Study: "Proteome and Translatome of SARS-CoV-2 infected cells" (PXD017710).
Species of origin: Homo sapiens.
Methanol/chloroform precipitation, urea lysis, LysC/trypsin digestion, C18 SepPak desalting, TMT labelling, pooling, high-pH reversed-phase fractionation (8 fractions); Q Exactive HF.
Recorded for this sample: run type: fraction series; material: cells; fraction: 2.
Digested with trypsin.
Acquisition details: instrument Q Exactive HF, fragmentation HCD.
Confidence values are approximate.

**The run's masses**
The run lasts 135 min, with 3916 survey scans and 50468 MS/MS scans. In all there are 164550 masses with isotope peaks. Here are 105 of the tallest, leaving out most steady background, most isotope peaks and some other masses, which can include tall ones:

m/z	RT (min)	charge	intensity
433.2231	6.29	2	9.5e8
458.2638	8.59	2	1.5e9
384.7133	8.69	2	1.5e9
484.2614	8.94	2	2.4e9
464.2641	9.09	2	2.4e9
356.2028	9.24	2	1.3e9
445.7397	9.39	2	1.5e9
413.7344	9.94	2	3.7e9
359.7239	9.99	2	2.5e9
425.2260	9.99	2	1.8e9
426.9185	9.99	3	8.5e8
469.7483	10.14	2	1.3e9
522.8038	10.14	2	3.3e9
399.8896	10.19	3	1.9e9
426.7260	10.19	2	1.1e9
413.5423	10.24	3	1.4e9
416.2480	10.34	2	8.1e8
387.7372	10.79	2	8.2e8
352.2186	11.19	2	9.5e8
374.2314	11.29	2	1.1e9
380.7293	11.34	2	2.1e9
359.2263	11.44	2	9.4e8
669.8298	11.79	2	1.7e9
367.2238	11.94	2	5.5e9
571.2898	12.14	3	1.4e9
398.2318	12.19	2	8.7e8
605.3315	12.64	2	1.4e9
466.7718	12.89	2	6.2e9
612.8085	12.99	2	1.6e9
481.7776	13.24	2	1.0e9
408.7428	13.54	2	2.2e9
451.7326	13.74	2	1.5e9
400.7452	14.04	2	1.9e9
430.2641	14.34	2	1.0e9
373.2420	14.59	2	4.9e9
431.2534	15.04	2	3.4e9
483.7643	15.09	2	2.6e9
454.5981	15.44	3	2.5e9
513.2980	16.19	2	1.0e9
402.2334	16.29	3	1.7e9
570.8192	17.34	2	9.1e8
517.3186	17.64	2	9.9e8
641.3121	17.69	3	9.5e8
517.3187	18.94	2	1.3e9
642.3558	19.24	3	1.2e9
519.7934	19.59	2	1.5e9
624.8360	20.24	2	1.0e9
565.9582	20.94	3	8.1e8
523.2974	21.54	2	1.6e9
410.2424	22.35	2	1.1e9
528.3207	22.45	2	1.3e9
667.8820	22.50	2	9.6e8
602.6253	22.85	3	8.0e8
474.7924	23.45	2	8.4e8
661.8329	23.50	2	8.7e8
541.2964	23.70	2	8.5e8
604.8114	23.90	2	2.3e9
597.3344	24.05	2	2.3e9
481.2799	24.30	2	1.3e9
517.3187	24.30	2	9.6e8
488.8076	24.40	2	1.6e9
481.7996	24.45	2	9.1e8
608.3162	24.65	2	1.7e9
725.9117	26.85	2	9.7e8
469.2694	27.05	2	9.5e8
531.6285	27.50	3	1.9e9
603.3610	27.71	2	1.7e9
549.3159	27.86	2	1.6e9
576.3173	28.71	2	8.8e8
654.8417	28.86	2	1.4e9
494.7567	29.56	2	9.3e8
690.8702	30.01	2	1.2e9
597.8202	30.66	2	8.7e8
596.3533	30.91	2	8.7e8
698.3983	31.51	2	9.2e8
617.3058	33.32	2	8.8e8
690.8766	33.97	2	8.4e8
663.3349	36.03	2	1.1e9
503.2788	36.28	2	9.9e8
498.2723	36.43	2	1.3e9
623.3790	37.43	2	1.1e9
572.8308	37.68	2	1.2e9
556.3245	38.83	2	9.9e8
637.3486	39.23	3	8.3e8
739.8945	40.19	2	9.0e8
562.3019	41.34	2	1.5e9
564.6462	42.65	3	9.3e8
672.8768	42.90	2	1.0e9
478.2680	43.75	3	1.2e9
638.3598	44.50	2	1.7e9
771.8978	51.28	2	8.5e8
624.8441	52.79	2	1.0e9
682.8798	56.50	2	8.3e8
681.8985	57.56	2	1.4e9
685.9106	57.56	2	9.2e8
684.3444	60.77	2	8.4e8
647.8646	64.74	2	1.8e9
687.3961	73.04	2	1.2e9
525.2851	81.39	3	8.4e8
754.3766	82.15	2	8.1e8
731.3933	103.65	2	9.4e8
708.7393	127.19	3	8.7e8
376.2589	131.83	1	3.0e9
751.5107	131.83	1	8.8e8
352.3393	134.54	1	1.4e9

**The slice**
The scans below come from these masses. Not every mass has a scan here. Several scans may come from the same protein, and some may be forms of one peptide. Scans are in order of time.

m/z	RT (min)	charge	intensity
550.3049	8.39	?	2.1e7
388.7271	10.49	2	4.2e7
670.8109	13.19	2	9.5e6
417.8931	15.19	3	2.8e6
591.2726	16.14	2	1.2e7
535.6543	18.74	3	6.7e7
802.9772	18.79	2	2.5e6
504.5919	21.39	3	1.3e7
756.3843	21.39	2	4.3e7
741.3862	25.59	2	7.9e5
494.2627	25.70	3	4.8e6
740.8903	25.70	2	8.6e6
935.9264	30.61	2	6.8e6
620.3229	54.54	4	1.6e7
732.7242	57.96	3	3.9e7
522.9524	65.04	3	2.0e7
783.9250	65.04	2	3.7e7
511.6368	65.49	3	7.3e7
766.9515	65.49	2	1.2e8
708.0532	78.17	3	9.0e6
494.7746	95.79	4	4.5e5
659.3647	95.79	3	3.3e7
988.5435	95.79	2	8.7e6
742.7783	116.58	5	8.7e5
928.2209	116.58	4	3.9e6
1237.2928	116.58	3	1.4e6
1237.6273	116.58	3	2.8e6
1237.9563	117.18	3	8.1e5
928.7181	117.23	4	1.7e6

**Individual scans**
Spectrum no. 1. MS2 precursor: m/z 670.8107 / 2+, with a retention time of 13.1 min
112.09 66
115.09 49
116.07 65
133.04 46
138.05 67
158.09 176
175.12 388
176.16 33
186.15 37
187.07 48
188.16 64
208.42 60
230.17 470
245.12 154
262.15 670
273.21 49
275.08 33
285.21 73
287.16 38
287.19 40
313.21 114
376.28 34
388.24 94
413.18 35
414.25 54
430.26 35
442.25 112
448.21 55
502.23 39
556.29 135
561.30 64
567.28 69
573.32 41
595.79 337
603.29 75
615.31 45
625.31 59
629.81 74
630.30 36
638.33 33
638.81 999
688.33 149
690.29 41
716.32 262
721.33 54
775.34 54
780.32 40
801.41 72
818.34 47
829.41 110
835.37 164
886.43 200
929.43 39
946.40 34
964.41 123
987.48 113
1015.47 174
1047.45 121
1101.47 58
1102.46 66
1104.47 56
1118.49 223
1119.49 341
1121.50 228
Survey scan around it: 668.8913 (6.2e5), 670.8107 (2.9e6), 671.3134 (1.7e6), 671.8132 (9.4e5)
Candidate: [TMT6plex]-M[Oxidation]ENC[Carbamidomethyl]LGESR
Match probability: 99%
Also possible: none in contention
Protein: LIM domain and actin-binding protein 1 (LIMA1, Q9UHB6)
Annotation:
- 175.12: y1
- 262.15: y2
- 448.21: y4
- 561.30: y5
- 721.33: y6
- 835.37: y7
- 964.41: y8
- 780.32: b4
- 158.09: y1-NH3
- 245.12: y2-NH3
- 818.34: y7-NH3
- 946.40: y8-H2O
- 442.25: b2-CH4SO
- 556.29: b3-CH4SO
- 716.32: b4-CH4SO
- 829.41: b5-CH4SO
- 886.43: b6-CH4SO
- 1015.47: b7-CH4SO
- 638.81: prec-CH4SO 2+
- 112.09: immonium R-NH3
- 133.04: immonium C(cam)
- 230.17: intact tag

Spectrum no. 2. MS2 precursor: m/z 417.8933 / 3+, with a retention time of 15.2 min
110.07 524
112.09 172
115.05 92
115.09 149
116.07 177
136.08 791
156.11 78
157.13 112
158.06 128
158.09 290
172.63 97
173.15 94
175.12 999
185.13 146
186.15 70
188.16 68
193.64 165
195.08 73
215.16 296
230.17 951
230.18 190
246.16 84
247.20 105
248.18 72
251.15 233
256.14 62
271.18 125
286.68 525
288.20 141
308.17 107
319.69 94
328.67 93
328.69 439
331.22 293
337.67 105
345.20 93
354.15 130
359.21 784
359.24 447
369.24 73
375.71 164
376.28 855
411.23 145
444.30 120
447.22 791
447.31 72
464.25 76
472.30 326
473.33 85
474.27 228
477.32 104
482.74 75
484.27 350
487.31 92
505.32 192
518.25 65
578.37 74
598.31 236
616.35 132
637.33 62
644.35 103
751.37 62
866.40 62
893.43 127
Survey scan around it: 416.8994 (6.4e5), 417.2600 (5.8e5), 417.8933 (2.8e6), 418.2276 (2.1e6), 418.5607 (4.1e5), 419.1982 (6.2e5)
Candidate: [TMT6plex]-RDNYDALR
Match probability: 99%
Also possible: none in contention
Protein: Inactive ubiquitin thioesterase OTULINL (OTULINL, Q9NUU6)
Annotation:
- 175.12: y1
- 288.20: y2
- 359.24: y3
- 474.27: y4
- 637.33: y5
- 751.37: y6
- 866.40: y7
- 193.64: b1 2+
- 251.15: b2 2+
- 308.17: b3 2+
- 893.43: b5
- 447.22: b5 2+
- 482.74: b6 2+
- 158.09: y1-NH3
- 271.18: y2-NH3
- 484.27: b2-NH3
- 598.31: b3-NH3
- 112.09: immonium R-NH3
- 136.08: immonium Y
- 230.17: intact tag

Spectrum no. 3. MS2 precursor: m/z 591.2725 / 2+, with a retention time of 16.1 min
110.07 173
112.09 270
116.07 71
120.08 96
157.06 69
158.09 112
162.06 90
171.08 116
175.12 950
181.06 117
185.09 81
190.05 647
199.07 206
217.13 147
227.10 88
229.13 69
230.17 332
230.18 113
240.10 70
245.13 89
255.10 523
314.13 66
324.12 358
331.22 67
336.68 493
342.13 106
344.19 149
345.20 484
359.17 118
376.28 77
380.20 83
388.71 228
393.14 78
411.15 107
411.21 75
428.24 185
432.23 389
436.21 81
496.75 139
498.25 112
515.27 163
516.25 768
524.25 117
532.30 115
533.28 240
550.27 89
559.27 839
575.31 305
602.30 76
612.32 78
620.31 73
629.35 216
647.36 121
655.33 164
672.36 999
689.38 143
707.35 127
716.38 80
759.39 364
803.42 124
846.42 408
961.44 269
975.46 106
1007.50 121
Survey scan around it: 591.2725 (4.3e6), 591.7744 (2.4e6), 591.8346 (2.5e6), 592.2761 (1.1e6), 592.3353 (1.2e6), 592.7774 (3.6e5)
Candidate: [Acetyl]-M[Oxidation]ESSPFNRR
Match probability: 99%
Also possible: none in contention
Protein: LIM domain and actin-binding protein 1 (LIMA1, Q9UHB6)
Annotation:
- 175.12: y1
- 331.22: y2
- 689.38: y5
- 345.20: y5 2+
- 388.71: y6 2+
- 432.23: y7 2+
- 496.75: y8 2+
- 190.05: b1
- 158.09: y1-NH3
- 428.24: y3-NH3
- 575.31: y4-NH3
- 672.36: y5-NH3
- 336.68: y5-NH3 2+
- 759.39: y6-NH3
- 380.20: y6-NH3 2+
- 846.42: y7-NH3
- 975.46: y8-NH3
- 255.10: b2-CH4SO
- 342.13: b3-CH4SO
- 162.06: a1
- 559.27: prec-CH4SO 2+
- 185.09: SP internal
- 217.13: PF-CO internal
- 245.13: PF internal
- 359.17: PFN internal
- 515.27: PFNR internal
- 112.09: immonium R-NH3
- 120.08: immonium F

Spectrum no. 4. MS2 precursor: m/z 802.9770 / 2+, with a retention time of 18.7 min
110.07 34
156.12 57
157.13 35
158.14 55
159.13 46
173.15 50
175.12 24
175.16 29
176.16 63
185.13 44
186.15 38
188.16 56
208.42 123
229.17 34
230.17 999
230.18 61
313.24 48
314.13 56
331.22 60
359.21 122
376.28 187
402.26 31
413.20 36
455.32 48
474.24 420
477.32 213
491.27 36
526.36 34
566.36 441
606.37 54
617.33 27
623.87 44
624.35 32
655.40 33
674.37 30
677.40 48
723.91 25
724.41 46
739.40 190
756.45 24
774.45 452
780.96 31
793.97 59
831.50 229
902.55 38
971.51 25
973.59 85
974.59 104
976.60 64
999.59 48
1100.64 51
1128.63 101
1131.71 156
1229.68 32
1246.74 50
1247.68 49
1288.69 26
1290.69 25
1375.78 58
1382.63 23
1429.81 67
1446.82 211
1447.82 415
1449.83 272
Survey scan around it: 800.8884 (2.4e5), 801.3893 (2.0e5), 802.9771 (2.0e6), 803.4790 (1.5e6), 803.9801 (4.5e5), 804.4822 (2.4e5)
Candidate: [TMT6plex]-EDK[TMT6plex]PAETK[TMT6plex]
Match probability: 99%
Also possible: none in contention
Protein: LIM domain and actin-binding protein 1 (LIMA1, Q9UHB6)
Annotation:
- 376.28: y1
- 477.32: y2
- 606.37: y3
- 677.40: y4
- 774.45: y5
- 1131.71: y6
- 566.36: y6 2+
- 1246.74: y7
- 623.87: y7 2+
- 359.21: b1
- 474.24: b2
- 831.50: b3
- 999.59: b5
- 1128.63: b6
- 1229.68: b7
- 756.45: y5-H2O
- 331.22: a1
- 1100.64: a6
- 793.97: prec-H2O 2+
- 455.32: K[TMT6plex]P internal
- 526.36: K[TMT6plex]PA internal
- 655.40: K[TMT6plex]PAE internal
- 230.17: intact tag

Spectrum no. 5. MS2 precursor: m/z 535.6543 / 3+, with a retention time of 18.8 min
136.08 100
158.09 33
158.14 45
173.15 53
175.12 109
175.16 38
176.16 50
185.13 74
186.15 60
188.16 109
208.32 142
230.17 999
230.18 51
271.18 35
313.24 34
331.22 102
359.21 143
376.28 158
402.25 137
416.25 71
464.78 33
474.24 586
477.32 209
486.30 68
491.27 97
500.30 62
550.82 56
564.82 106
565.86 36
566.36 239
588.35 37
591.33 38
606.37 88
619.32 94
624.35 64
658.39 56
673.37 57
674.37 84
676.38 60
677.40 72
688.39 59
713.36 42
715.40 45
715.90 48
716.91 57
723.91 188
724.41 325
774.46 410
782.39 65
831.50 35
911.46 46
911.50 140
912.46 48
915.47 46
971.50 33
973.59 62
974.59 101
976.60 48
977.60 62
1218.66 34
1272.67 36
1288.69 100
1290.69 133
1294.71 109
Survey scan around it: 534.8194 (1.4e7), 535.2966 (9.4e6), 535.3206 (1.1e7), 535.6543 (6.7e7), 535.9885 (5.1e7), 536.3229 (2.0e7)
The same neutral mass as scan 4, at another charge and at about the same time. Recurring here: scan 4's b2, b3, y1, y2, y3, y4, y5 and y6 2+.
Candidate: [TMT6plex]-EDK[TMT6plex]PAETK[TMT6plex]
Match probability: 99%
Also possible: none in contention
Protein: LIM domain and actin-binding protein 1 (LIMA1, Q9UHB6)
Annotation:
- 376.28: y1
- 477.32: y2
- 606.37: y3
- 677.40: y4
- 774.46: y5
- 566.36: y6 2+
- 359.21: b1
- 474.24: b2
- 831.50: b3
- 416.25: b3 2+
- 464.78: b4 2+
- 500.30: b5 2+
- 564.82: b6 2+
- 588.35: y3-H2O
- 331.22: a1
- 230.17: intact tag

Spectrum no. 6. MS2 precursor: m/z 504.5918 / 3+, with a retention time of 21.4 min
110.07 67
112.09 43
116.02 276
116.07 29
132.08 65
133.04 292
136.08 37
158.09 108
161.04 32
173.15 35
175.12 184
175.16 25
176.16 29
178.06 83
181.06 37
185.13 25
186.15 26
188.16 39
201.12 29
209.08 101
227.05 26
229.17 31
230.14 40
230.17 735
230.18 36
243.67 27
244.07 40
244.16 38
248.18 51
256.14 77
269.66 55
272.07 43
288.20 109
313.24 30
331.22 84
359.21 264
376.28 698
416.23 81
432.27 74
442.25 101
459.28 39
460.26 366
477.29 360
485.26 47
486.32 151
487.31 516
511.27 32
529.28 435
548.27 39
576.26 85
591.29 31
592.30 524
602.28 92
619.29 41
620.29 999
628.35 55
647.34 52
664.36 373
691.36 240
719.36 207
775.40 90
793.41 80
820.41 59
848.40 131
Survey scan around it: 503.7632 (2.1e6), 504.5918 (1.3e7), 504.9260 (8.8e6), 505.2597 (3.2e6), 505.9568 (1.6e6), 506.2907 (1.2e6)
Candidate: [TMT6plex]-ETC[Carbamidomethyl]VEC[Carbamidomethyl]QK[TMT6plex]
Match probability: 99%
Also possible: none in contention
Protein: LIM domain and actin-binding protein 1 (LIMA1, Q9UHB6)
Annotation:
- 376.28: y1
- 664.36: y3
- 793.41: y4
- 359.21: b1
- 460.26: b2
- 620.29: b3
- 719.36: b4
- 848.40: b5
- 486.32: y2-H2O
- 487.31: y2-NH3
- 244.16: y2-NH3 2+
- 647.34: y3-NH3
- 775.40: y4-H2O
- 442.25: b2-H2O
- 602.28: b3-H2O
- 331.22: a1
- 432.27: a2
- 592.30: a3
- 691.36: a4
- 820.41: a5
- 133.04: immonium C(cam)
- 230.17: intact tag

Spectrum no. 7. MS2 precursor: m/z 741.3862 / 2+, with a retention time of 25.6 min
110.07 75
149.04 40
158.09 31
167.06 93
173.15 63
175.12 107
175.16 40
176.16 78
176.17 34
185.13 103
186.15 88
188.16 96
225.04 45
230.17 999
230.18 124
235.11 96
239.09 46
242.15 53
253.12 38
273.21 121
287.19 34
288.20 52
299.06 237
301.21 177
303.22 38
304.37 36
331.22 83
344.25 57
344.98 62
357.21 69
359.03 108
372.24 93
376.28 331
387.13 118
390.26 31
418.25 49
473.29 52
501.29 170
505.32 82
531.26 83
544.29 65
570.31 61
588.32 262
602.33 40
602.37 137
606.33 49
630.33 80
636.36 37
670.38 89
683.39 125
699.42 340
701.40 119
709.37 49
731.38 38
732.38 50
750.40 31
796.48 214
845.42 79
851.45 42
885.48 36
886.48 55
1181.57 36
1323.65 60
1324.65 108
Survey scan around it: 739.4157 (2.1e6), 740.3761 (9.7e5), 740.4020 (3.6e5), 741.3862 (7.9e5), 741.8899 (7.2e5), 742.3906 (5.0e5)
Candidate: [TMT6plex]-AAEETNMEK[TMT6plex] selected as M+1
Match probability: 90%
Also possible: none in contention
Protein: LIM domain and actin-binding protein 1 (LIMA1, Q9UHB6)
Annotation:
- 376.28: y1
- 505.32: y2
- 636.36: y3
- 750.40: y4
- 851.45: y5
- 301.21: b1
- 372.24: b2
- 501.29: b3
- 630.33: b4
- 731.38: b5
- 845.42: b6
- 273.21: a1
- 344.25: a2
- 473.29: a3
- 602.33: a4
- 732.38: prec-NH3 2+
- 230.17: intact tag

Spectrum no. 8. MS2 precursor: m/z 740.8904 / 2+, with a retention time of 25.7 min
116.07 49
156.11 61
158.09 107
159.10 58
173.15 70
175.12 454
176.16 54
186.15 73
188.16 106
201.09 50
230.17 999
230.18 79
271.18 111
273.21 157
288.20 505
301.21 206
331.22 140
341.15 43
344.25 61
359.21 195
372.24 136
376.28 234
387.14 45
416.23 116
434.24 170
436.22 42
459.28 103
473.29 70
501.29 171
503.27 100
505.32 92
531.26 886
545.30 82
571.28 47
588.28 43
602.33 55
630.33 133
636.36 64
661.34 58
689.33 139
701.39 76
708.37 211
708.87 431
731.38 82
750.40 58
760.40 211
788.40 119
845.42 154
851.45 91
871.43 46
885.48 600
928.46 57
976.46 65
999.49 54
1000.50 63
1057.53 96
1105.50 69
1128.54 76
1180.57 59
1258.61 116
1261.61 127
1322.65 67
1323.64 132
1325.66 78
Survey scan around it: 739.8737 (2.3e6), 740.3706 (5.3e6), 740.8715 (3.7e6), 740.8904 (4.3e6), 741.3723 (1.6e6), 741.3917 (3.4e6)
Candidate: [TMT6plex]-AAEETNMEK[TMT6plex]
Match probability: 99%
Also possible: none in contention
Protein: LIM domain and actin-binding protein 1 (LIMA1, Q9UHB6)
Annotation:
- 376.28: y1
- 505.32: y2
- 636.36: y3
- 750.40: y4
- 851.45: y5
- 1180.57: y8
- 301.21: b1
- 372.24: b2
- 501.29: b3
- 630.33: b4
- 731.38: b5
- 845.42: b6
- 976.46: b7
- 1105.50: b8
- 273.21: a1
- 344.25: a2
- 473.29: a3
- 602.33: a4
- 230.17: intact tag

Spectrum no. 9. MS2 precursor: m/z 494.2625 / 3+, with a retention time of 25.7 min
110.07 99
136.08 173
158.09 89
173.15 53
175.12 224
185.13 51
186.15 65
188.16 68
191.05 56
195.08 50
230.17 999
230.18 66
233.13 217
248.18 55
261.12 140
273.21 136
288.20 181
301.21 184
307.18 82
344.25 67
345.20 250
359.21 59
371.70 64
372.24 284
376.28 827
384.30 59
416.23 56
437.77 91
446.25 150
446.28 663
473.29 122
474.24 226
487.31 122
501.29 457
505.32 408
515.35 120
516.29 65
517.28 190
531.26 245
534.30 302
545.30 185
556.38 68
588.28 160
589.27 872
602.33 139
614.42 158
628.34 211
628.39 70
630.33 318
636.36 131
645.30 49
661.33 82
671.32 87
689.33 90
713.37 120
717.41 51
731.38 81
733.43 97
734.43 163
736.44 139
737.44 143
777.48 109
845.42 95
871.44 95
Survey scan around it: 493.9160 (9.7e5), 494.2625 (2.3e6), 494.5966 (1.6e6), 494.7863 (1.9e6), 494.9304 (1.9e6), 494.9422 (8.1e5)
The same neutral mass as scan 8, at another charge and at about the same time. Shared peaks include that scan's b2, b3, b4, b5, b6, y1, y2 and y3.
Candidate: [TMT6plex]-AAEETNMEK[TMT6plex]
Match probability: 99%
Also possible: none in contention
Protein: LIM domain and actin-binding protein 1 (LIMA1, Q9UHB6)
Annotation:
- 376.28: y1
- 505.32: y2
- 636.36: y3
- 301.21: b1
- 372.24: b2
- 501.29: b3
- 630.33: b4
- 731.38: b5
- 845.42: b6
- 487.31: y2-H2O
- 713.37: b5-H2O
- 273.21: a1
- 344.25: a2
- 473.29: a3
- 602.33: a4
- 230.17: intact tag

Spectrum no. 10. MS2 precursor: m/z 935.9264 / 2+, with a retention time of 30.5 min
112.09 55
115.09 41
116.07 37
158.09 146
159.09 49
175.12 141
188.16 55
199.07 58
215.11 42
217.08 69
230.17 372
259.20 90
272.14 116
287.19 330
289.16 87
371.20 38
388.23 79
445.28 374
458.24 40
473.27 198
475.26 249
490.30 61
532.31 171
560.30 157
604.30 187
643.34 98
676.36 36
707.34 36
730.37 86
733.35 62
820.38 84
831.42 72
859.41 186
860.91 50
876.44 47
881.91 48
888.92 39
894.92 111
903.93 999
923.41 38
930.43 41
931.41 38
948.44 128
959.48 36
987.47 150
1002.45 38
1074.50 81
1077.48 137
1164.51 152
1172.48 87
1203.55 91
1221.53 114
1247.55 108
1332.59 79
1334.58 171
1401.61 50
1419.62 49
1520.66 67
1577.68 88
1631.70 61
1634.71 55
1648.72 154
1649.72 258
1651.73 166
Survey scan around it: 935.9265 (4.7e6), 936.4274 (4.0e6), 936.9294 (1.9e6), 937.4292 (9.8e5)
Candidate: [TMT6plex]-GWSM[Oxidation]SEQSEESVGGR
Match probability: 99%
Also possible: none in contention
Protein: LIM domain and actin-binding protein 1 (LIMA1, Q9UHB6)
Annotation:
- 175.12: y1
- 289.16: y3
- 388.23: y4
- 475.26: y5
- 604.30: y6
- 733.35: y7
- 820.38: y8
- 948.44: y9
- 1077.48: y10
- 1164.51: y11
- 287.19: b1
- 473.27: b2
- 560.30: b3
- 707.34: b4
- 923.41: b6
- 158.09: y1-NH3
- 215.11: y2-NH3
- 272.14: y3-NH3
- 371.20: y4-NH3
- 458.24: y5-NH3
- 930.43: y9-H2O
- 931.41: y9-NH3
- 1247.55: y12-CH4SO
- 1334.58: y13-CH4SO
- 1520.66: y14-CH4SO
- 643.34: b4-CH4SO
- 730.37: b5-CH4SO
- 859.41: b6-CH4SO
- 987.47: b7-CH4SO
- 1074.50: b8-CH4SO
- 1203.55: b9-CH4SO
- 1332.59: b10-CH4SO
- 1419.62: b11-CH4SO
- 259.20: a1
- 445.28: a2
- 532.31: a3
- 903.93: prec-CH4SO 2+
- 199.07: SE-H2O internal
- 217.08: SE internal
- 112.09: immonium R-NH3
- 159.09: immonium W
- 230.17: intact tag

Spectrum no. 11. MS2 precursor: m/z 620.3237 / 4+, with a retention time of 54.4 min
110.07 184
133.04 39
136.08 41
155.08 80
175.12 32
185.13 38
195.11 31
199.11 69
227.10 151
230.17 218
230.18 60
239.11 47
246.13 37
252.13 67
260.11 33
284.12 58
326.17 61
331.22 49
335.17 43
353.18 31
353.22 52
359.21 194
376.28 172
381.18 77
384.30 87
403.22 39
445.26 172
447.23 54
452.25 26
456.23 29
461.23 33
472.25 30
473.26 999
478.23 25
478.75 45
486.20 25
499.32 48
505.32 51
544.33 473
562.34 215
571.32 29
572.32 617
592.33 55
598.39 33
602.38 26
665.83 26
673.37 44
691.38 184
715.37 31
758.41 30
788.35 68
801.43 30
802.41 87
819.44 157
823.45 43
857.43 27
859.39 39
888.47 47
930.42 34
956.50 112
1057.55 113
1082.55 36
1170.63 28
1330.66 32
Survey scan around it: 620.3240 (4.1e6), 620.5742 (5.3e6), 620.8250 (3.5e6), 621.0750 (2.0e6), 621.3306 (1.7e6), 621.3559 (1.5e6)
Candidate: [TMT6plex]-ENVPPGPEVC[Carbamidomethyl]ITHQEGEK[TMT6plex]
Match probability: 99%
Also possible: none in contention
Protein: LIM domain and actin-binding protein 1 (LIMA1, Q9UHB6)
Annotation:
- 376.28: y1
- 505.32: y2
- 562.34: y3
- 691.38: y4
- 819.44: y5
- 956.50: y6
- 478.75: y6 2+
- 1057.55: y7
- 1170.63: y8
- 1330.66: y9
- 665.83: y9 2+
- 715.37: y10 2+
- 359.21: b1
- 473.26: b2
- 572.32: b3
- 823.45: b6
- 673.37: y4-H2O
- 801.43: y5-H2O
- 802.41: y5-NH3
- 456.23: b2-NH3
- 331.22: a1
- 445.26: a2
- 544.33: a3
- 155.08: PG internal
- 195.11: PP internal
- 199.11: PE-CO internal
- 227.10: PE internal
- 239.11: TH internal
- 252.13: PPG internal
- 260.11: VC[Carbamidomethyl] internal
- 284.12: GPE internal
- 326.17: PEV internal
- 381.18: PGPE internal
- 478.23: PPGPE internal
- 486.20: PEVC[Carbamidomethyl] internal
- 110.07: immonium H
- 133.04: immonium C(cam)
- 230.17: intact tag

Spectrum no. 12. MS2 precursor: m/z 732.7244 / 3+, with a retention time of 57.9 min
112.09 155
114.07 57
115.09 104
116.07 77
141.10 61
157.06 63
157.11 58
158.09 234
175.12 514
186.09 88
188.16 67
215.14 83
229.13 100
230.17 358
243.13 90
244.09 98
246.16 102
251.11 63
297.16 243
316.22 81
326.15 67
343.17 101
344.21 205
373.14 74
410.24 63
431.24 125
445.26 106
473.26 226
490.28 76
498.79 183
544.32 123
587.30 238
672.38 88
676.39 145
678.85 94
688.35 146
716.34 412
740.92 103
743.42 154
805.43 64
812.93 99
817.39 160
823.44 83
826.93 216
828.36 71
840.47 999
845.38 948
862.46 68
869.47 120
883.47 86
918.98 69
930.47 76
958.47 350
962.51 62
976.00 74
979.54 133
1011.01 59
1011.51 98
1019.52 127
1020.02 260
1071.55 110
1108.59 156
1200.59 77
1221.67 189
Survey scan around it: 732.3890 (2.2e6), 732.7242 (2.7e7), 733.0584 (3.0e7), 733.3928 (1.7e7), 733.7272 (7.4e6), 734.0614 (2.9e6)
Candidate: [TMT6plex]-NENEEILERPAQLANAR
Match probability: 99%
Also possible: none in contention
Protein: LIM domain and actin-binding protein 1 (LIMA1, Q9UHB6)
Annotation:
- 175.12: y1
- 246.16: y2
- 431.24: y4
- 544.32: y5
- 672.38: y6
- 743.42: y7
- 840.47: y8
- 498.79: y9 2+
- 676.39: y12 2+
- 740.92: y13 2+
- 805.43: y14 2+
- 862.46: y15 2+
- 344.21: b1
- 473.26: b2
- 587.30: b3
- 716.34: b4
- 845.38: b5
- 958.47: b6
- 1071.55: b7
- 1200.59: b8
- 678.85: b9 2+
- 826.93: b12 2+
- 883.47: b13 2+
- 918.98: b14 2+
- 976.00: b15 2+
- 157.11: y1-H2O
- 158.09: y1-NH3
- 229.13: y2-NH3
- 343.17: y3-NH3
- 823.44: y8-NH3
- 979.54: y9-NH3
- 490.28: y9-NH3 2+
- 1108.59: y10-NH3
- 1221.67: y11-NH3
- 828.36: b5-NH3
- 316.22: a1
- 445.26: a2
- 688.35: a4
- 817.39: a5
- 930.47: a6
- 186.09: AN internal
- 215.14: EI-CO internal
- 243.13: EI internal
- 244.09: EN internal
- 297.16: PAQ internal
- 373.14: ENE internal
- 410.24: PAQL internal
- 112.09: immonium R-NH3
- 230.17: intact tag

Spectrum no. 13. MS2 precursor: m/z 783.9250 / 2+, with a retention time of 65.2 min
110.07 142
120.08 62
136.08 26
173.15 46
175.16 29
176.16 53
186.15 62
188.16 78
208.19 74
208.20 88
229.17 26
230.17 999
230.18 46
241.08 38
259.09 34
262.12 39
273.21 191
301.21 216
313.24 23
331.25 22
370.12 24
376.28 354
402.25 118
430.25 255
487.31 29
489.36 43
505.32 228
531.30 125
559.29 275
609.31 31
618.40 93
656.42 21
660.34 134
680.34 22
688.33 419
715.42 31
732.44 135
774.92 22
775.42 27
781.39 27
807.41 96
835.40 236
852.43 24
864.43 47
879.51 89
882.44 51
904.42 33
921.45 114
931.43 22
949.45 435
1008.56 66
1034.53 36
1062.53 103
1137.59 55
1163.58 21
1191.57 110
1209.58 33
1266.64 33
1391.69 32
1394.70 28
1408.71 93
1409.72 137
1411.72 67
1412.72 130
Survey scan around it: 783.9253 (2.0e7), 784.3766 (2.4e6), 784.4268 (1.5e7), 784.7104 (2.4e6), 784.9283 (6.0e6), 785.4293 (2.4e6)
Candidate: [TMT6plex]-AEEEFNIEK[TMT6plex]
Match probability: 99%
Also possible: none in contention
Protein: V-type proton ATPase subunit E 1 (ATP6V1E1, P36543) (or a close relative)
Annotation:
- 376.28: y1
- 505.32: y2
- 618.40: y3
- 732.44: y4
- 879.51: y5
- 1008.56: y6
- 1137.59: y7
- 1266.64: y8
- 301.21: b1
- 430.25: b2
- 559.29: b3
- 688.33: b4
- 835.40: b5
- 949.45: b6
- 1062.53: b7
- 1191.57: b8
- 487.31: y2-H2O
- 715.42: y4-NH3
- 931.43: b6-H2O
- 273.21: a1
- 402.25: a2
- 531.30: a3
- 660.34: a4
- 807.41: a5
- 921.45: a6
- 1034.53: a7
- 1163.58: a8
- 774.92: prec-H2O 2+
- 775.42: prec-NH3 2+
- 241.08: EE-H2O internal
- 259.09: EE internal
- 262.12: FN internal
- 120.08: immonium F
- 230.17: intact tag

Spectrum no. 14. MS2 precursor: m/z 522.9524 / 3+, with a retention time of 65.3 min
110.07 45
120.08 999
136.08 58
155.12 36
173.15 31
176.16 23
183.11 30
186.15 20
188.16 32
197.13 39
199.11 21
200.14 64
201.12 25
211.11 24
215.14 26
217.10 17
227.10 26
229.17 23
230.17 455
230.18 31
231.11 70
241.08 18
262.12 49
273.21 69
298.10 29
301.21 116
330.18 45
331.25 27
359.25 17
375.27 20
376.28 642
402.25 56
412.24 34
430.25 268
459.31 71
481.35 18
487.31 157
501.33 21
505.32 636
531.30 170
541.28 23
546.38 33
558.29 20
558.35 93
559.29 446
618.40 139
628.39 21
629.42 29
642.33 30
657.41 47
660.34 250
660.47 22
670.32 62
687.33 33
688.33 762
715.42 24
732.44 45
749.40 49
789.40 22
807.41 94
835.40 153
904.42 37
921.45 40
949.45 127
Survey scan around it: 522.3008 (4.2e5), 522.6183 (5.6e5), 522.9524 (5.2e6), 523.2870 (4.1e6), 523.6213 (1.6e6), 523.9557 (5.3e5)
Same neutral mass as scan 13, in a different charge state and at about the same time. The peaks in common include scan 13's b3, b4, b5, b6, y1, y2, y3 and y4.
Candidate: [TMT6plex]-AEEEFNIEK[TMT6plex]
Match probability: 99%
Also possible: none in contention
Protein: V-type proton ATPase subunit E 1 (ATP6V1E1, P36543) (or a close relative)
Annotation:
- 376.28: y1
- 505.32: y2
- 618.40: y3
- 732.44: y4
- 301.21: b1
- 430.25: b2
- 559.29: b3
- 688.33: b4
- 835.40: b5
- 949.45: b6
- 359.25: y1-NH3
- 487.31: y2-H2O
- 715.42: y4-NH3
- 412.24: b2-H2O
- 541.28: b3-H2O
- 670.32: b4-H2O
- 273.21: a1
- 402.25: a2
- 531.30: a3
- 660.34: a4
- 807.41: a5
- 921.45: a6
- 262.12: FN internal
- 120.08: immonium F
- 230.17: intact tag

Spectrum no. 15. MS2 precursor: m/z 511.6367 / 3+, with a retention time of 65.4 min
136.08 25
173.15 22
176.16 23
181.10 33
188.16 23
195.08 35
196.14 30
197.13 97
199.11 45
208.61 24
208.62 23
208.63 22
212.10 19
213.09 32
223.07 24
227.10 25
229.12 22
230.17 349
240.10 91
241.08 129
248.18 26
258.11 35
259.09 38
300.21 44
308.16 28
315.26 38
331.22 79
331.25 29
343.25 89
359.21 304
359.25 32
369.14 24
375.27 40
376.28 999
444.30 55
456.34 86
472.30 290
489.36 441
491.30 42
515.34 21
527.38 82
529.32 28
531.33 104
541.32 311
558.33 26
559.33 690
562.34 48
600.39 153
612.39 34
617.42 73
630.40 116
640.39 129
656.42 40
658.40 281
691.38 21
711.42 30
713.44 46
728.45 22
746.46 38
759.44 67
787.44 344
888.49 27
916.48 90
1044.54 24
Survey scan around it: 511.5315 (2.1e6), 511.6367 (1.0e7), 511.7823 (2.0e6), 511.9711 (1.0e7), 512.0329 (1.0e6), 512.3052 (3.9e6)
Candidate: [TMT6plex]-ELSVEEQIK[TMT6plex]
Match probability: 99%
Also possible: none in contention
Protein: LIM domain and actin-binding protein 1 (LIMA1, Q9UHB6)
Annotation:
- 376.28: y1
- 489.36: y2
- 617.42: y3
- 746.46: y4
- 359.21: b1
- 472.30: b2
- 559.33: b3
- 658.40: b4
- 787.44: b5
- 916.48: b6
- 1044.54: b7
- 359.25: y1-NH3
- 600.39: y3-NH3
- 728.45: y4-H2O
- 541.32: b3-H2O
- 640.39: b4-H2O
- 331.22: a1
- 444.30: a2
- 531.33: a3
- 630.40: a4
- 759.44: a5
- 888.49: a6
- 229.12: VE internal
- 240.10: EQ-H2O internal
- 241.08: EE-H2O internal
- 258.11: EQ internal
- 259.09: EE internal
- 230.17: intact tag

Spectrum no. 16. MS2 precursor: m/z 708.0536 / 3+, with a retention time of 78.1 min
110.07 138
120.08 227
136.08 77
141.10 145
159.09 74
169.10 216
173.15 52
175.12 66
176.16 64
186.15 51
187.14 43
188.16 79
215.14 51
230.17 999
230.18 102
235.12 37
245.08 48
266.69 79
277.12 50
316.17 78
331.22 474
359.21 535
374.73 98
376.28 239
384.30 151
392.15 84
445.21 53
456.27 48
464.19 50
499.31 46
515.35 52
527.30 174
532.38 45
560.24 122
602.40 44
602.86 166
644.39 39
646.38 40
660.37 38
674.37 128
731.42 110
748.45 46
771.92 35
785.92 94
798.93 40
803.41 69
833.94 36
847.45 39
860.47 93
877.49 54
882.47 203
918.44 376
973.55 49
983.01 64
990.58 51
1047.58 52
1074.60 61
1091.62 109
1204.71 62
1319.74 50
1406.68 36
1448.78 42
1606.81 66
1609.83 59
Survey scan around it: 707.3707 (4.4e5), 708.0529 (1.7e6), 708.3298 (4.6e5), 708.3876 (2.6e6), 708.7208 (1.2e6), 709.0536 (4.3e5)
Candidate: [TMT6plex]-EPAFEDITLESERK[TMT6plex]
Match probability: 99%
Also possible: none in contention
Protein: Pre-mRNA-processing factor 40 homolog A (PRPF40A, O75400)
Annotation:
- 376.28: y1
- 532.38: y2
- 266.69: y2 2+
- 748.45: y4
- 374.73: y4 2+
- 877.49: y5
- 990.58: y6
- 1091.62: y7
- 1204.71: y8
- 602.86: y8 2+
- 1319.74: y9
- 660.37: y9 2+
- 1448.78: y10
- 833.94: y12 2+
- 882.47: y13 2+
- 359.21: b1
- 456.27: b2
- 527.30: b3
- 674.37: b4
- 803.41: b5
- 918.44: b6
- 515.35: y2-NH3
- 644.39: y3-NH3
- 731.42: y4-NH3
- 860.47: y5-NH3
- 973.55: y6-NH3
- 1074.60: y7-NH3
- 499.31: a3
- 646.38: a4
- 141.10: PA-CO internal
- 169.10: PA internal
- 187.14: IT-CO internal
- 215.14: IT internal
- 245.08: ED internal
- 277.12: FE internal
- 316.17: PAF internal
- 392.15: FED internal
- 445.21: PAFE internal
- 560.24: PAFED internal
- 120.08: immonium F
- 230.17: intact tag

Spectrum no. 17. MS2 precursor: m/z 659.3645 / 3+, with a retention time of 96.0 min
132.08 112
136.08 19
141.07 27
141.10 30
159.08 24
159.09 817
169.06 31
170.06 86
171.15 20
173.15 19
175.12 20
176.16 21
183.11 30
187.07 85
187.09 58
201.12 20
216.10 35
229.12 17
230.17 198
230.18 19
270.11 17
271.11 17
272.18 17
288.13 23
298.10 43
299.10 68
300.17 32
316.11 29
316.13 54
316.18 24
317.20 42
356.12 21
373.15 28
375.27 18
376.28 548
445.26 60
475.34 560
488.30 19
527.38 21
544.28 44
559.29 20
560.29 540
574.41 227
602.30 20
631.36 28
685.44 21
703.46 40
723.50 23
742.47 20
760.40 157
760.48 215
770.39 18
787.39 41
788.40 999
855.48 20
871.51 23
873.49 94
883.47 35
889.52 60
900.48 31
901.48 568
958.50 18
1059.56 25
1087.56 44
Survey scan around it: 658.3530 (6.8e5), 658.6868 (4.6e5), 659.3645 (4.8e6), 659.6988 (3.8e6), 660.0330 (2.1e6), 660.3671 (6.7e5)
Candidate: [TMT6plex]-SQDVELWEGEVVK[TMT6plex]
Match probability: 99%
Also possible: none in contention
Protein: LIM domain and actin-binding protein 1 (LIMA1, Q9UHB6)
Annotation:
- 376.28: y1
- 475.34: y2
- 574.41: y3
- 703.46: y4
- 760.48: y5
- 889.52: y6
- 317.20: b1
- 445.26: b2
- 560.29: b3
- 788.40: b5
- 901.48: b6
- 1087.56: b7
- 685.44: y4-H2O
- 742.47: y5-H2O
- 871.51: y6-H2O
- 770.39: b5-H2O
- 883.47: b6-H2O
- 760.40: a5
- 873.49: a6
- 1059.56: a7
- 159.08: EG-CO internal
- 169.06: EG-H2O internal
- 187.07: EG internal
- 201.12: VE-CO internal
- 229.12: VE internal
- 272.18: LW-CO internal
- 288.13: WE-CO internal
- 298.10: EGE-H2O internal
- 300.17: LW internal
- 316.11: EGE internal
- 316.13: WE internal
- 373.15: WEG internal
- 159.09: immonium W
- 230.17: intact tag

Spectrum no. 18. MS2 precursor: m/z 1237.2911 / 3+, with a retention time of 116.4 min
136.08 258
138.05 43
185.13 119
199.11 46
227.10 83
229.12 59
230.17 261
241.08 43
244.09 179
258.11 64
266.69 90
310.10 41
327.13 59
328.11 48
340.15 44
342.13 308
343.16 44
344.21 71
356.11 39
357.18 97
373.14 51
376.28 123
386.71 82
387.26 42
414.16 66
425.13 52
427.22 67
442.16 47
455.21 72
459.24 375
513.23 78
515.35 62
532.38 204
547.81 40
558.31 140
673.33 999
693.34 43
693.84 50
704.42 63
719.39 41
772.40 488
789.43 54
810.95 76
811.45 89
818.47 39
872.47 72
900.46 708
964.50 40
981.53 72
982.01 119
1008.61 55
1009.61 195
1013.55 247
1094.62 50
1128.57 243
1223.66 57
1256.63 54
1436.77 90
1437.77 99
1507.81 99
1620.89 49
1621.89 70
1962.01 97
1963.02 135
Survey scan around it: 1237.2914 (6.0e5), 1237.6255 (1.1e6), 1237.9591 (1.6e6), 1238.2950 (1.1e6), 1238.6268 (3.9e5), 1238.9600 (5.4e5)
Candidate: [TMT6plex]-NDVDVQIDQESYLPEDIAGGVEIYNGDRK[TMT6plex]
Match probability: 99%
Also possible: none in contention
Protein: V-type proton ATPase subunit E 1 (ATP6V1E1, P36543)
Annotation:
- 376.28: y1
- 532.38: y2
- 266.69: y2 2+
- 704.42: y4
- 818.47: y5
- 981.53: y6
- 1094.62: y7
- 547.81: y7 2+
- 1223.66: y8
- 1436.77: y11
- 1507.81: y12
- 1620.89: y13
- 810.95: y13 2+
- 1962.01: y16
- 344.21: b1
- 459.24: b2
- 558.31: b3
- 673.33: b4
- 772.40: b5
- 900.46: b6
- 1013.55: b7
- 1128.57: b8
- 1256.63: b9
- 515.35: y2-NH3
- 964.50: y6-NH3
- 872.47: a6
- 185.13: IA internal
- 199.11: PE-CO internal
- 227.10: PE internal
- 229.12: ID internal
- 244.09: DQ internal
- 258.11: QE internal
- 342.13: PED internal
- 343.16: DVQ internal
- 357.18: QID internal
- 373.14: DQE internal
- 455.21: LPED internal
- 136.08: immonium Y
- 230.17: intact tag
- 811.45: y13 2+ M+1
- 1437.77: y11 M+1
- 1621.89: y13 M+1
- 1963.02: y16 M+1

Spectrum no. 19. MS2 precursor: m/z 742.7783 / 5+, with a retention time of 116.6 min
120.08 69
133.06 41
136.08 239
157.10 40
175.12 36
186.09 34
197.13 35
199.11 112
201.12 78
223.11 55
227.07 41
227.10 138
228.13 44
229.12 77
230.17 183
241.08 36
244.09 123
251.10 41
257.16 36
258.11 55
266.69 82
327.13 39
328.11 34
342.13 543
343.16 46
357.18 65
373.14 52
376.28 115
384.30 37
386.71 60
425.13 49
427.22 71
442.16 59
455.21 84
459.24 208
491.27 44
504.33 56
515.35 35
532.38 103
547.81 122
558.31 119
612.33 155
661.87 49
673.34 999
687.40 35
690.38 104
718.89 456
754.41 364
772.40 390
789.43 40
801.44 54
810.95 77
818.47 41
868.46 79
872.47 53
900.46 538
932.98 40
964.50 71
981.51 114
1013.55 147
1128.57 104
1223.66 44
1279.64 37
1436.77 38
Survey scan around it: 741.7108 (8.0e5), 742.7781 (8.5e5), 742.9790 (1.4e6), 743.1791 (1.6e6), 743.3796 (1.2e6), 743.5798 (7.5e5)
The same neutral mass as scan 18, at another charge and at about the same time. Shared peaks include scan 18's y1, y2, y2 2+, y5, y7 2+, y8, y11 and y13 2+.
Candidate: [TMT6plex]-NDVDVQIDQESYLPEDIAGGVEIYNGDRK[TMT6plex]
Match probability: 99%
Also possible: none in contention
Protein: V-type proton ATPase subunit E 1 (ATP6V1E1, P36543)
Annotation:
- 376.28: y1
- 532.38: y2
- 266.69: y2 2+
- 818.47: y5
- 491.27: y6 2+
- 547.81: y7 2+
- 1223.66: y8
- 612.33: y8 2+
- 661.87: y9 2+
- 690.38: y10 2+
- 1436.77: y11
- 718.89: y11 2+
- 754.41: y12 2+
- 810.95: y13 2+
- 868.46: y14 2+
- 932.98: y15 2+
- 981.51: y16 2+
- 459.24: b2
- 558.31: b3
- 673.34: b4
- 772.40: b5
- 900.46: b6
- 1013.55: b7
- 1128.57: b8
- 515.35: y2-NH3
- 687.40: y4-NH3
- 801.44: y5-NH3
- 964.50: y6-NH3
- 872.47: a6
- 157.10: GV internal
- 186.09: AGG internal
- 199.11: PE-CO internal
- 201.12: ID-CO internal
- 223.11: SY-CO internal
- 227.10: PE internal
- 228.13: VQ internal
- 229.12: ID internal
- 244.09: DQ internal
- 251.10: SY internal
- 258.11: QE internal
- 342.13: PED internal
- 343.16: DVQ internal
- 357.18: QID internal
- 373.14: DQE internal
- 455.21: LPED internal
- 136.08: immonium Y
- 230.17: intact tag

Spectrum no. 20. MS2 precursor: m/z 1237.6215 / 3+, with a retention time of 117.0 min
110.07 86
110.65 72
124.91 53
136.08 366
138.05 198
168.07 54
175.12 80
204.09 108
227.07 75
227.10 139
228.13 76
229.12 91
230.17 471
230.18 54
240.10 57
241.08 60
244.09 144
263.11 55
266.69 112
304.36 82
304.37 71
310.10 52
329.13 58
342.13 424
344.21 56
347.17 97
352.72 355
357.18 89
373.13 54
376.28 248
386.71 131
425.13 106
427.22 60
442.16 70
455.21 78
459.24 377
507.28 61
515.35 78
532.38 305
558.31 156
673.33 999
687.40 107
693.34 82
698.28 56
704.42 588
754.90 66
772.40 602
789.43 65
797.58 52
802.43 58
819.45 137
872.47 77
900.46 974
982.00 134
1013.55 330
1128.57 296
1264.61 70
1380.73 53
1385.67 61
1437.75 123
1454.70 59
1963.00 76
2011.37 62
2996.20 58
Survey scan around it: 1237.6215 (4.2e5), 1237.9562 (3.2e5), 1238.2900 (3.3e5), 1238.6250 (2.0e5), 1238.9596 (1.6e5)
Against scan 19, this peptide measures about 0.99 Da heavier. Shared peaks include scan 19's b4, b5, b6, b7, b8, y1, y2 and y2 2+. Moved by the same mass, divided by the ion's charge: that scan's y5 to 819.45, y11 to 1437.75, y12 2+ to 754.90, y16 2+ to 982.00.
Candidate: [TMT6plex]-NDVDVQIDQESYLPEDIAGGVEIYN[Deamidated]GDRK[TMT6plex]
Match probability: 99%
Also possible: none in contention
Protein: V-type proton ATPase subunit E 1 (ATP6V1E1, P36543)
Annotation:
- 376.28: y1
- 532.38: y2
- 266.69: y2 2+
- 704.42: y4
- 352.72: y4 2+
- 819.45: y5
- 1380.73: y10
- 1437.75: y11
- 754.90: y12 2+
- 1963.00: y16
- 982.00: y16 2+
- 344.21: b1
- 459.24: b2
- 558.31: b3
- 673.33: b4
- 772.40: b5
- 900.46: b6
- 1013.55: b7
- 1128.57: b8
- 1385.67: b10
- 515.35: y2-NH3
- 687.40: y4-NH3
- 802.43: y5-NH3
- 1454.70: b11-H2O
- 872.47: a6
- 227.10: PE internal
- 228.13: VQ internal
- 229.12: ID internal
- 244.09: DQ internal
- 342.13: PED internal
- 357.18: QID internal
- 373.13: DQE internal
- 455.21: LPED internal
- 136.08: immonium Y
- 230.17: intact tag

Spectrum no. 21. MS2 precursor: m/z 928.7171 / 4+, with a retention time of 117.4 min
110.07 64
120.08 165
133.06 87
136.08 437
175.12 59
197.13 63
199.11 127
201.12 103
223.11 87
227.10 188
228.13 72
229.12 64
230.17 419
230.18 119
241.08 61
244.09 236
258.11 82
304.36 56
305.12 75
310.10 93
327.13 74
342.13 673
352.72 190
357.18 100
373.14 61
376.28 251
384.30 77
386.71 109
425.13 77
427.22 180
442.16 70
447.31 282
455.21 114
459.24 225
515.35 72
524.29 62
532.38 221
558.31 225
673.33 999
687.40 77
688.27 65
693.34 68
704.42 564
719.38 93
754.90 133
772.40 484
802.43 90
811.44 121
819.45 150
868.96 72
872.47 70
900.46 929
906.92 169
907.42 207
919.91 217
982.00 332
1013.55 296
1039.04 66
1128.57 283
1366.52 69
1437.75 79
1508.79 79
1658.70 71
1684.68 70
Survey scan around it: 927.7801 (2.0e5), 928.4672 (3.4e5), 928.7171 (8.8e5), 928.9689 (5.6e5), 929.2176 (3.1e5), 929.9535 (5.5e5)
Candidate: [TMT6plex]-NDVDVQIDQESYLPEDIAGGVEIYN[Deamidated]GDRK[TMT6plex] selected as M+1
Match probability: 90%
Also possible: none in contention
Protein: V-type proton ATPase subunit E 1 (ATP6V1E1, P36543)
Annotation:
- 376.28: y1
- 532.38: y2
- 704.42: y4
- 352.72: y4 2+
- 819.45: y5
- 1437.75: y11
- 719.38: y11 2+
- 1508.79: y12
- 754.90: y12 2+
- 811.44: y13 2+
- 868.96: y14 2+
- 982.00: y16 2+
- 459.24: b2
- 558.31: b3
- 673.33: b4
- 772.40: b5
- 900.46: b6
- 1013.55: b7
- 1128.57: b8
- 515.35: y2-NH3
- 687.40: y4-NH3
- 802.43: y5-NH3
- 872.47: a6
- 199.11: PE-CO internal
- 201.12: ID-CO internal
- 227.10: PE internal
- 228.13: VQ internal
- 229.12: ID internal
- 244.09: DQ internal
- 258.11: QE internal
- 342.13: PED internal
- 357.18: QID internal
- 373.14: DQE internal
- 455.21: LPED internal
- 136.08: immonium Y
- 230.17: intact tag

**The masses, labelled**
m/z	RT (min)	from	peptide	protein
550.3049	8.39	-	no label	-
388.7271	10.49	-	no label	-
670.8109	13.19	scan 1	[TMT6plex]-M[Oxidation]ENC[Carbamidomethyl]LGESR	LIMA1
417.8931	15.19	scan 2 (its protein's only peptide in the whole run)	[TMT6plex]-RDNYDALR	OTULINL (rests on one peptide)
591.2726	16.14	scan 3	[Acetyl]-M[Oxidation]ESSPFNRR	LIMA1
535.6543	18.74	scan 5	[TMT6plex]-EDK[TMT6plex]PAETK[TMT6plex]	LIMA1
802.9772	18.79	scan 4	[TMT6plex]-EDK[TMT6plex]PAETK[TMT6plex]	LIMA1
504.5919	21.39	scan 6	[TMT6plex]-ETC[Carbamidomethyl]VEC[Carbamidomethyl]QK[TMT6plex]	LIMA1
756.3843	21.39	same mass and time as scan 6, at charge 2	[TMT6plex]-ETC[Carbamidomethyl]VEC[Carbamidomethyl]QK[TMT6plex]	LIMA1
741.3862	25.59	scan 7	[TMT6plex]-AAEETNMEK[TMT6plex] selected as M+1	LIMA1
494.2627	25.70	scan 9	[TMT6plex]-AAEETNMEK[TMT6plex]	LIMA1
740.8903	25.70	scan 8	[TMT6plex]-AAEETNMEK[TMT6plex]	LIMA1
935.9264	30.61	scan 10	[TMT6plex]-GWSM[Oxidation]SEQSEESVGGR	LIMA1
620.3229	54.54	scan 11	[TMT6plex]-ENVPPGPEVC[Carbamidomethyl]ITHQEGEK[TMT6plex]	LIMA1
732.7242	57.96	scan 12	[TMT6plex]-NENEEILERPAQLANAR	LIMA1
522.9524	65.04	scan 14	[TMT6plex]-AEEEFNIEK[TMT6plex]	ATP6V1E1 (or a close relative)
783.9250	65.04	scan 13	[TMT6plex]-AEEEFNIEK[TMT6plex]	ATP6V1E1 (or a close relative)
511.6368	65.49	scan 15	[TMT6plex]-ELSVEEQIK[TMT6plex]	LIMA1
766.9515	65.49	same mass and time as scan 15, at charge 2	[TMT6plex]-ELSVEEQIK[TMT6plex]	LIMA1
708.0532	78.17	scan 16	[TMT6plex]-EPAFEDITLESERK[TMT6plex]	PRPF40A
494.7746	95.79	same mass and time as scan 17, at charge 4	[TMT6plex]-SQDVELWEGEVVK[TMT6plex]	LIMA1
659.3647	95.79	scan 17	[TMT6plex]-SQDVELWEGEVVK[TMT6plex]	LIMA1
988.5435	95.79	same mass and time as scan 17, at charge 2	[TMT6plex]-SQDVELWEGEVVK[TMT6plex]	LIMA1
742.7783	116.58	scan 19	[TMT6plex]-NDVDVQIDQESYLPEDIAGGVEIYNGDRK[TMT6plex]	ATP6V1E1
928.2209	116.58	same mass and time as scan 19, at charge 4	[TMT6plex]-NDVDVQIDQESYLPEDIAGGVEIYNGDRK[TMT6plex]	ATP6V1E1
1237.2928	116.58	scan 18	[TMT6plex]-NDVDVQIDQESYLPEDIAGGVEIYNGDRK[TMT6plex]	ATP6V1E1
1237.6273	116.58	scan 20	[TMT6plex]-NDVDVQIDQESYLPEDIAGGVEIYN[Deamidated]GDRK[TMT6plex]	ATP6V1E1
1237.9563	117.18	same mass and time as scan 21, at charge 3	[TMT6plex]-NDVDVQIDQESYLPEDIAGGVEIYN[Deamidated]GDRK[TMT6plex] selected as M+1	ATP6V1E1
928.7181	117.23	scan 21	[TMT6plex]-NDVDVQIDQESYLPEDIAGGVEIYN[Deamidated]GDRK[TMT6plex] selected as M+1	ATP6V1E1

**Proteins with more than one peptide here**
- Scans 1, 3, 4, 5, 6, 7, 8, 9, 10, 11, 12, 15 and 17: 10 peptides of LIM domain and actin-binding protein 1 (LIMA1, Q9UHB6). These scans cover residues 1-9, 44-52, 161-169, 307-324, 388-395, 469-485, 519-526, 615-629 and 726-747 of its 759 residues.
- Scans 13, 14, 18, 19, 20 and 21: 2 peptides of V-type proton ATPase subunit E 1 (ATP6V1E1, P36543). These scans cover residues 34-42 and 161-189 of its 226 residues. 1 of the peptides could also come from a close relative.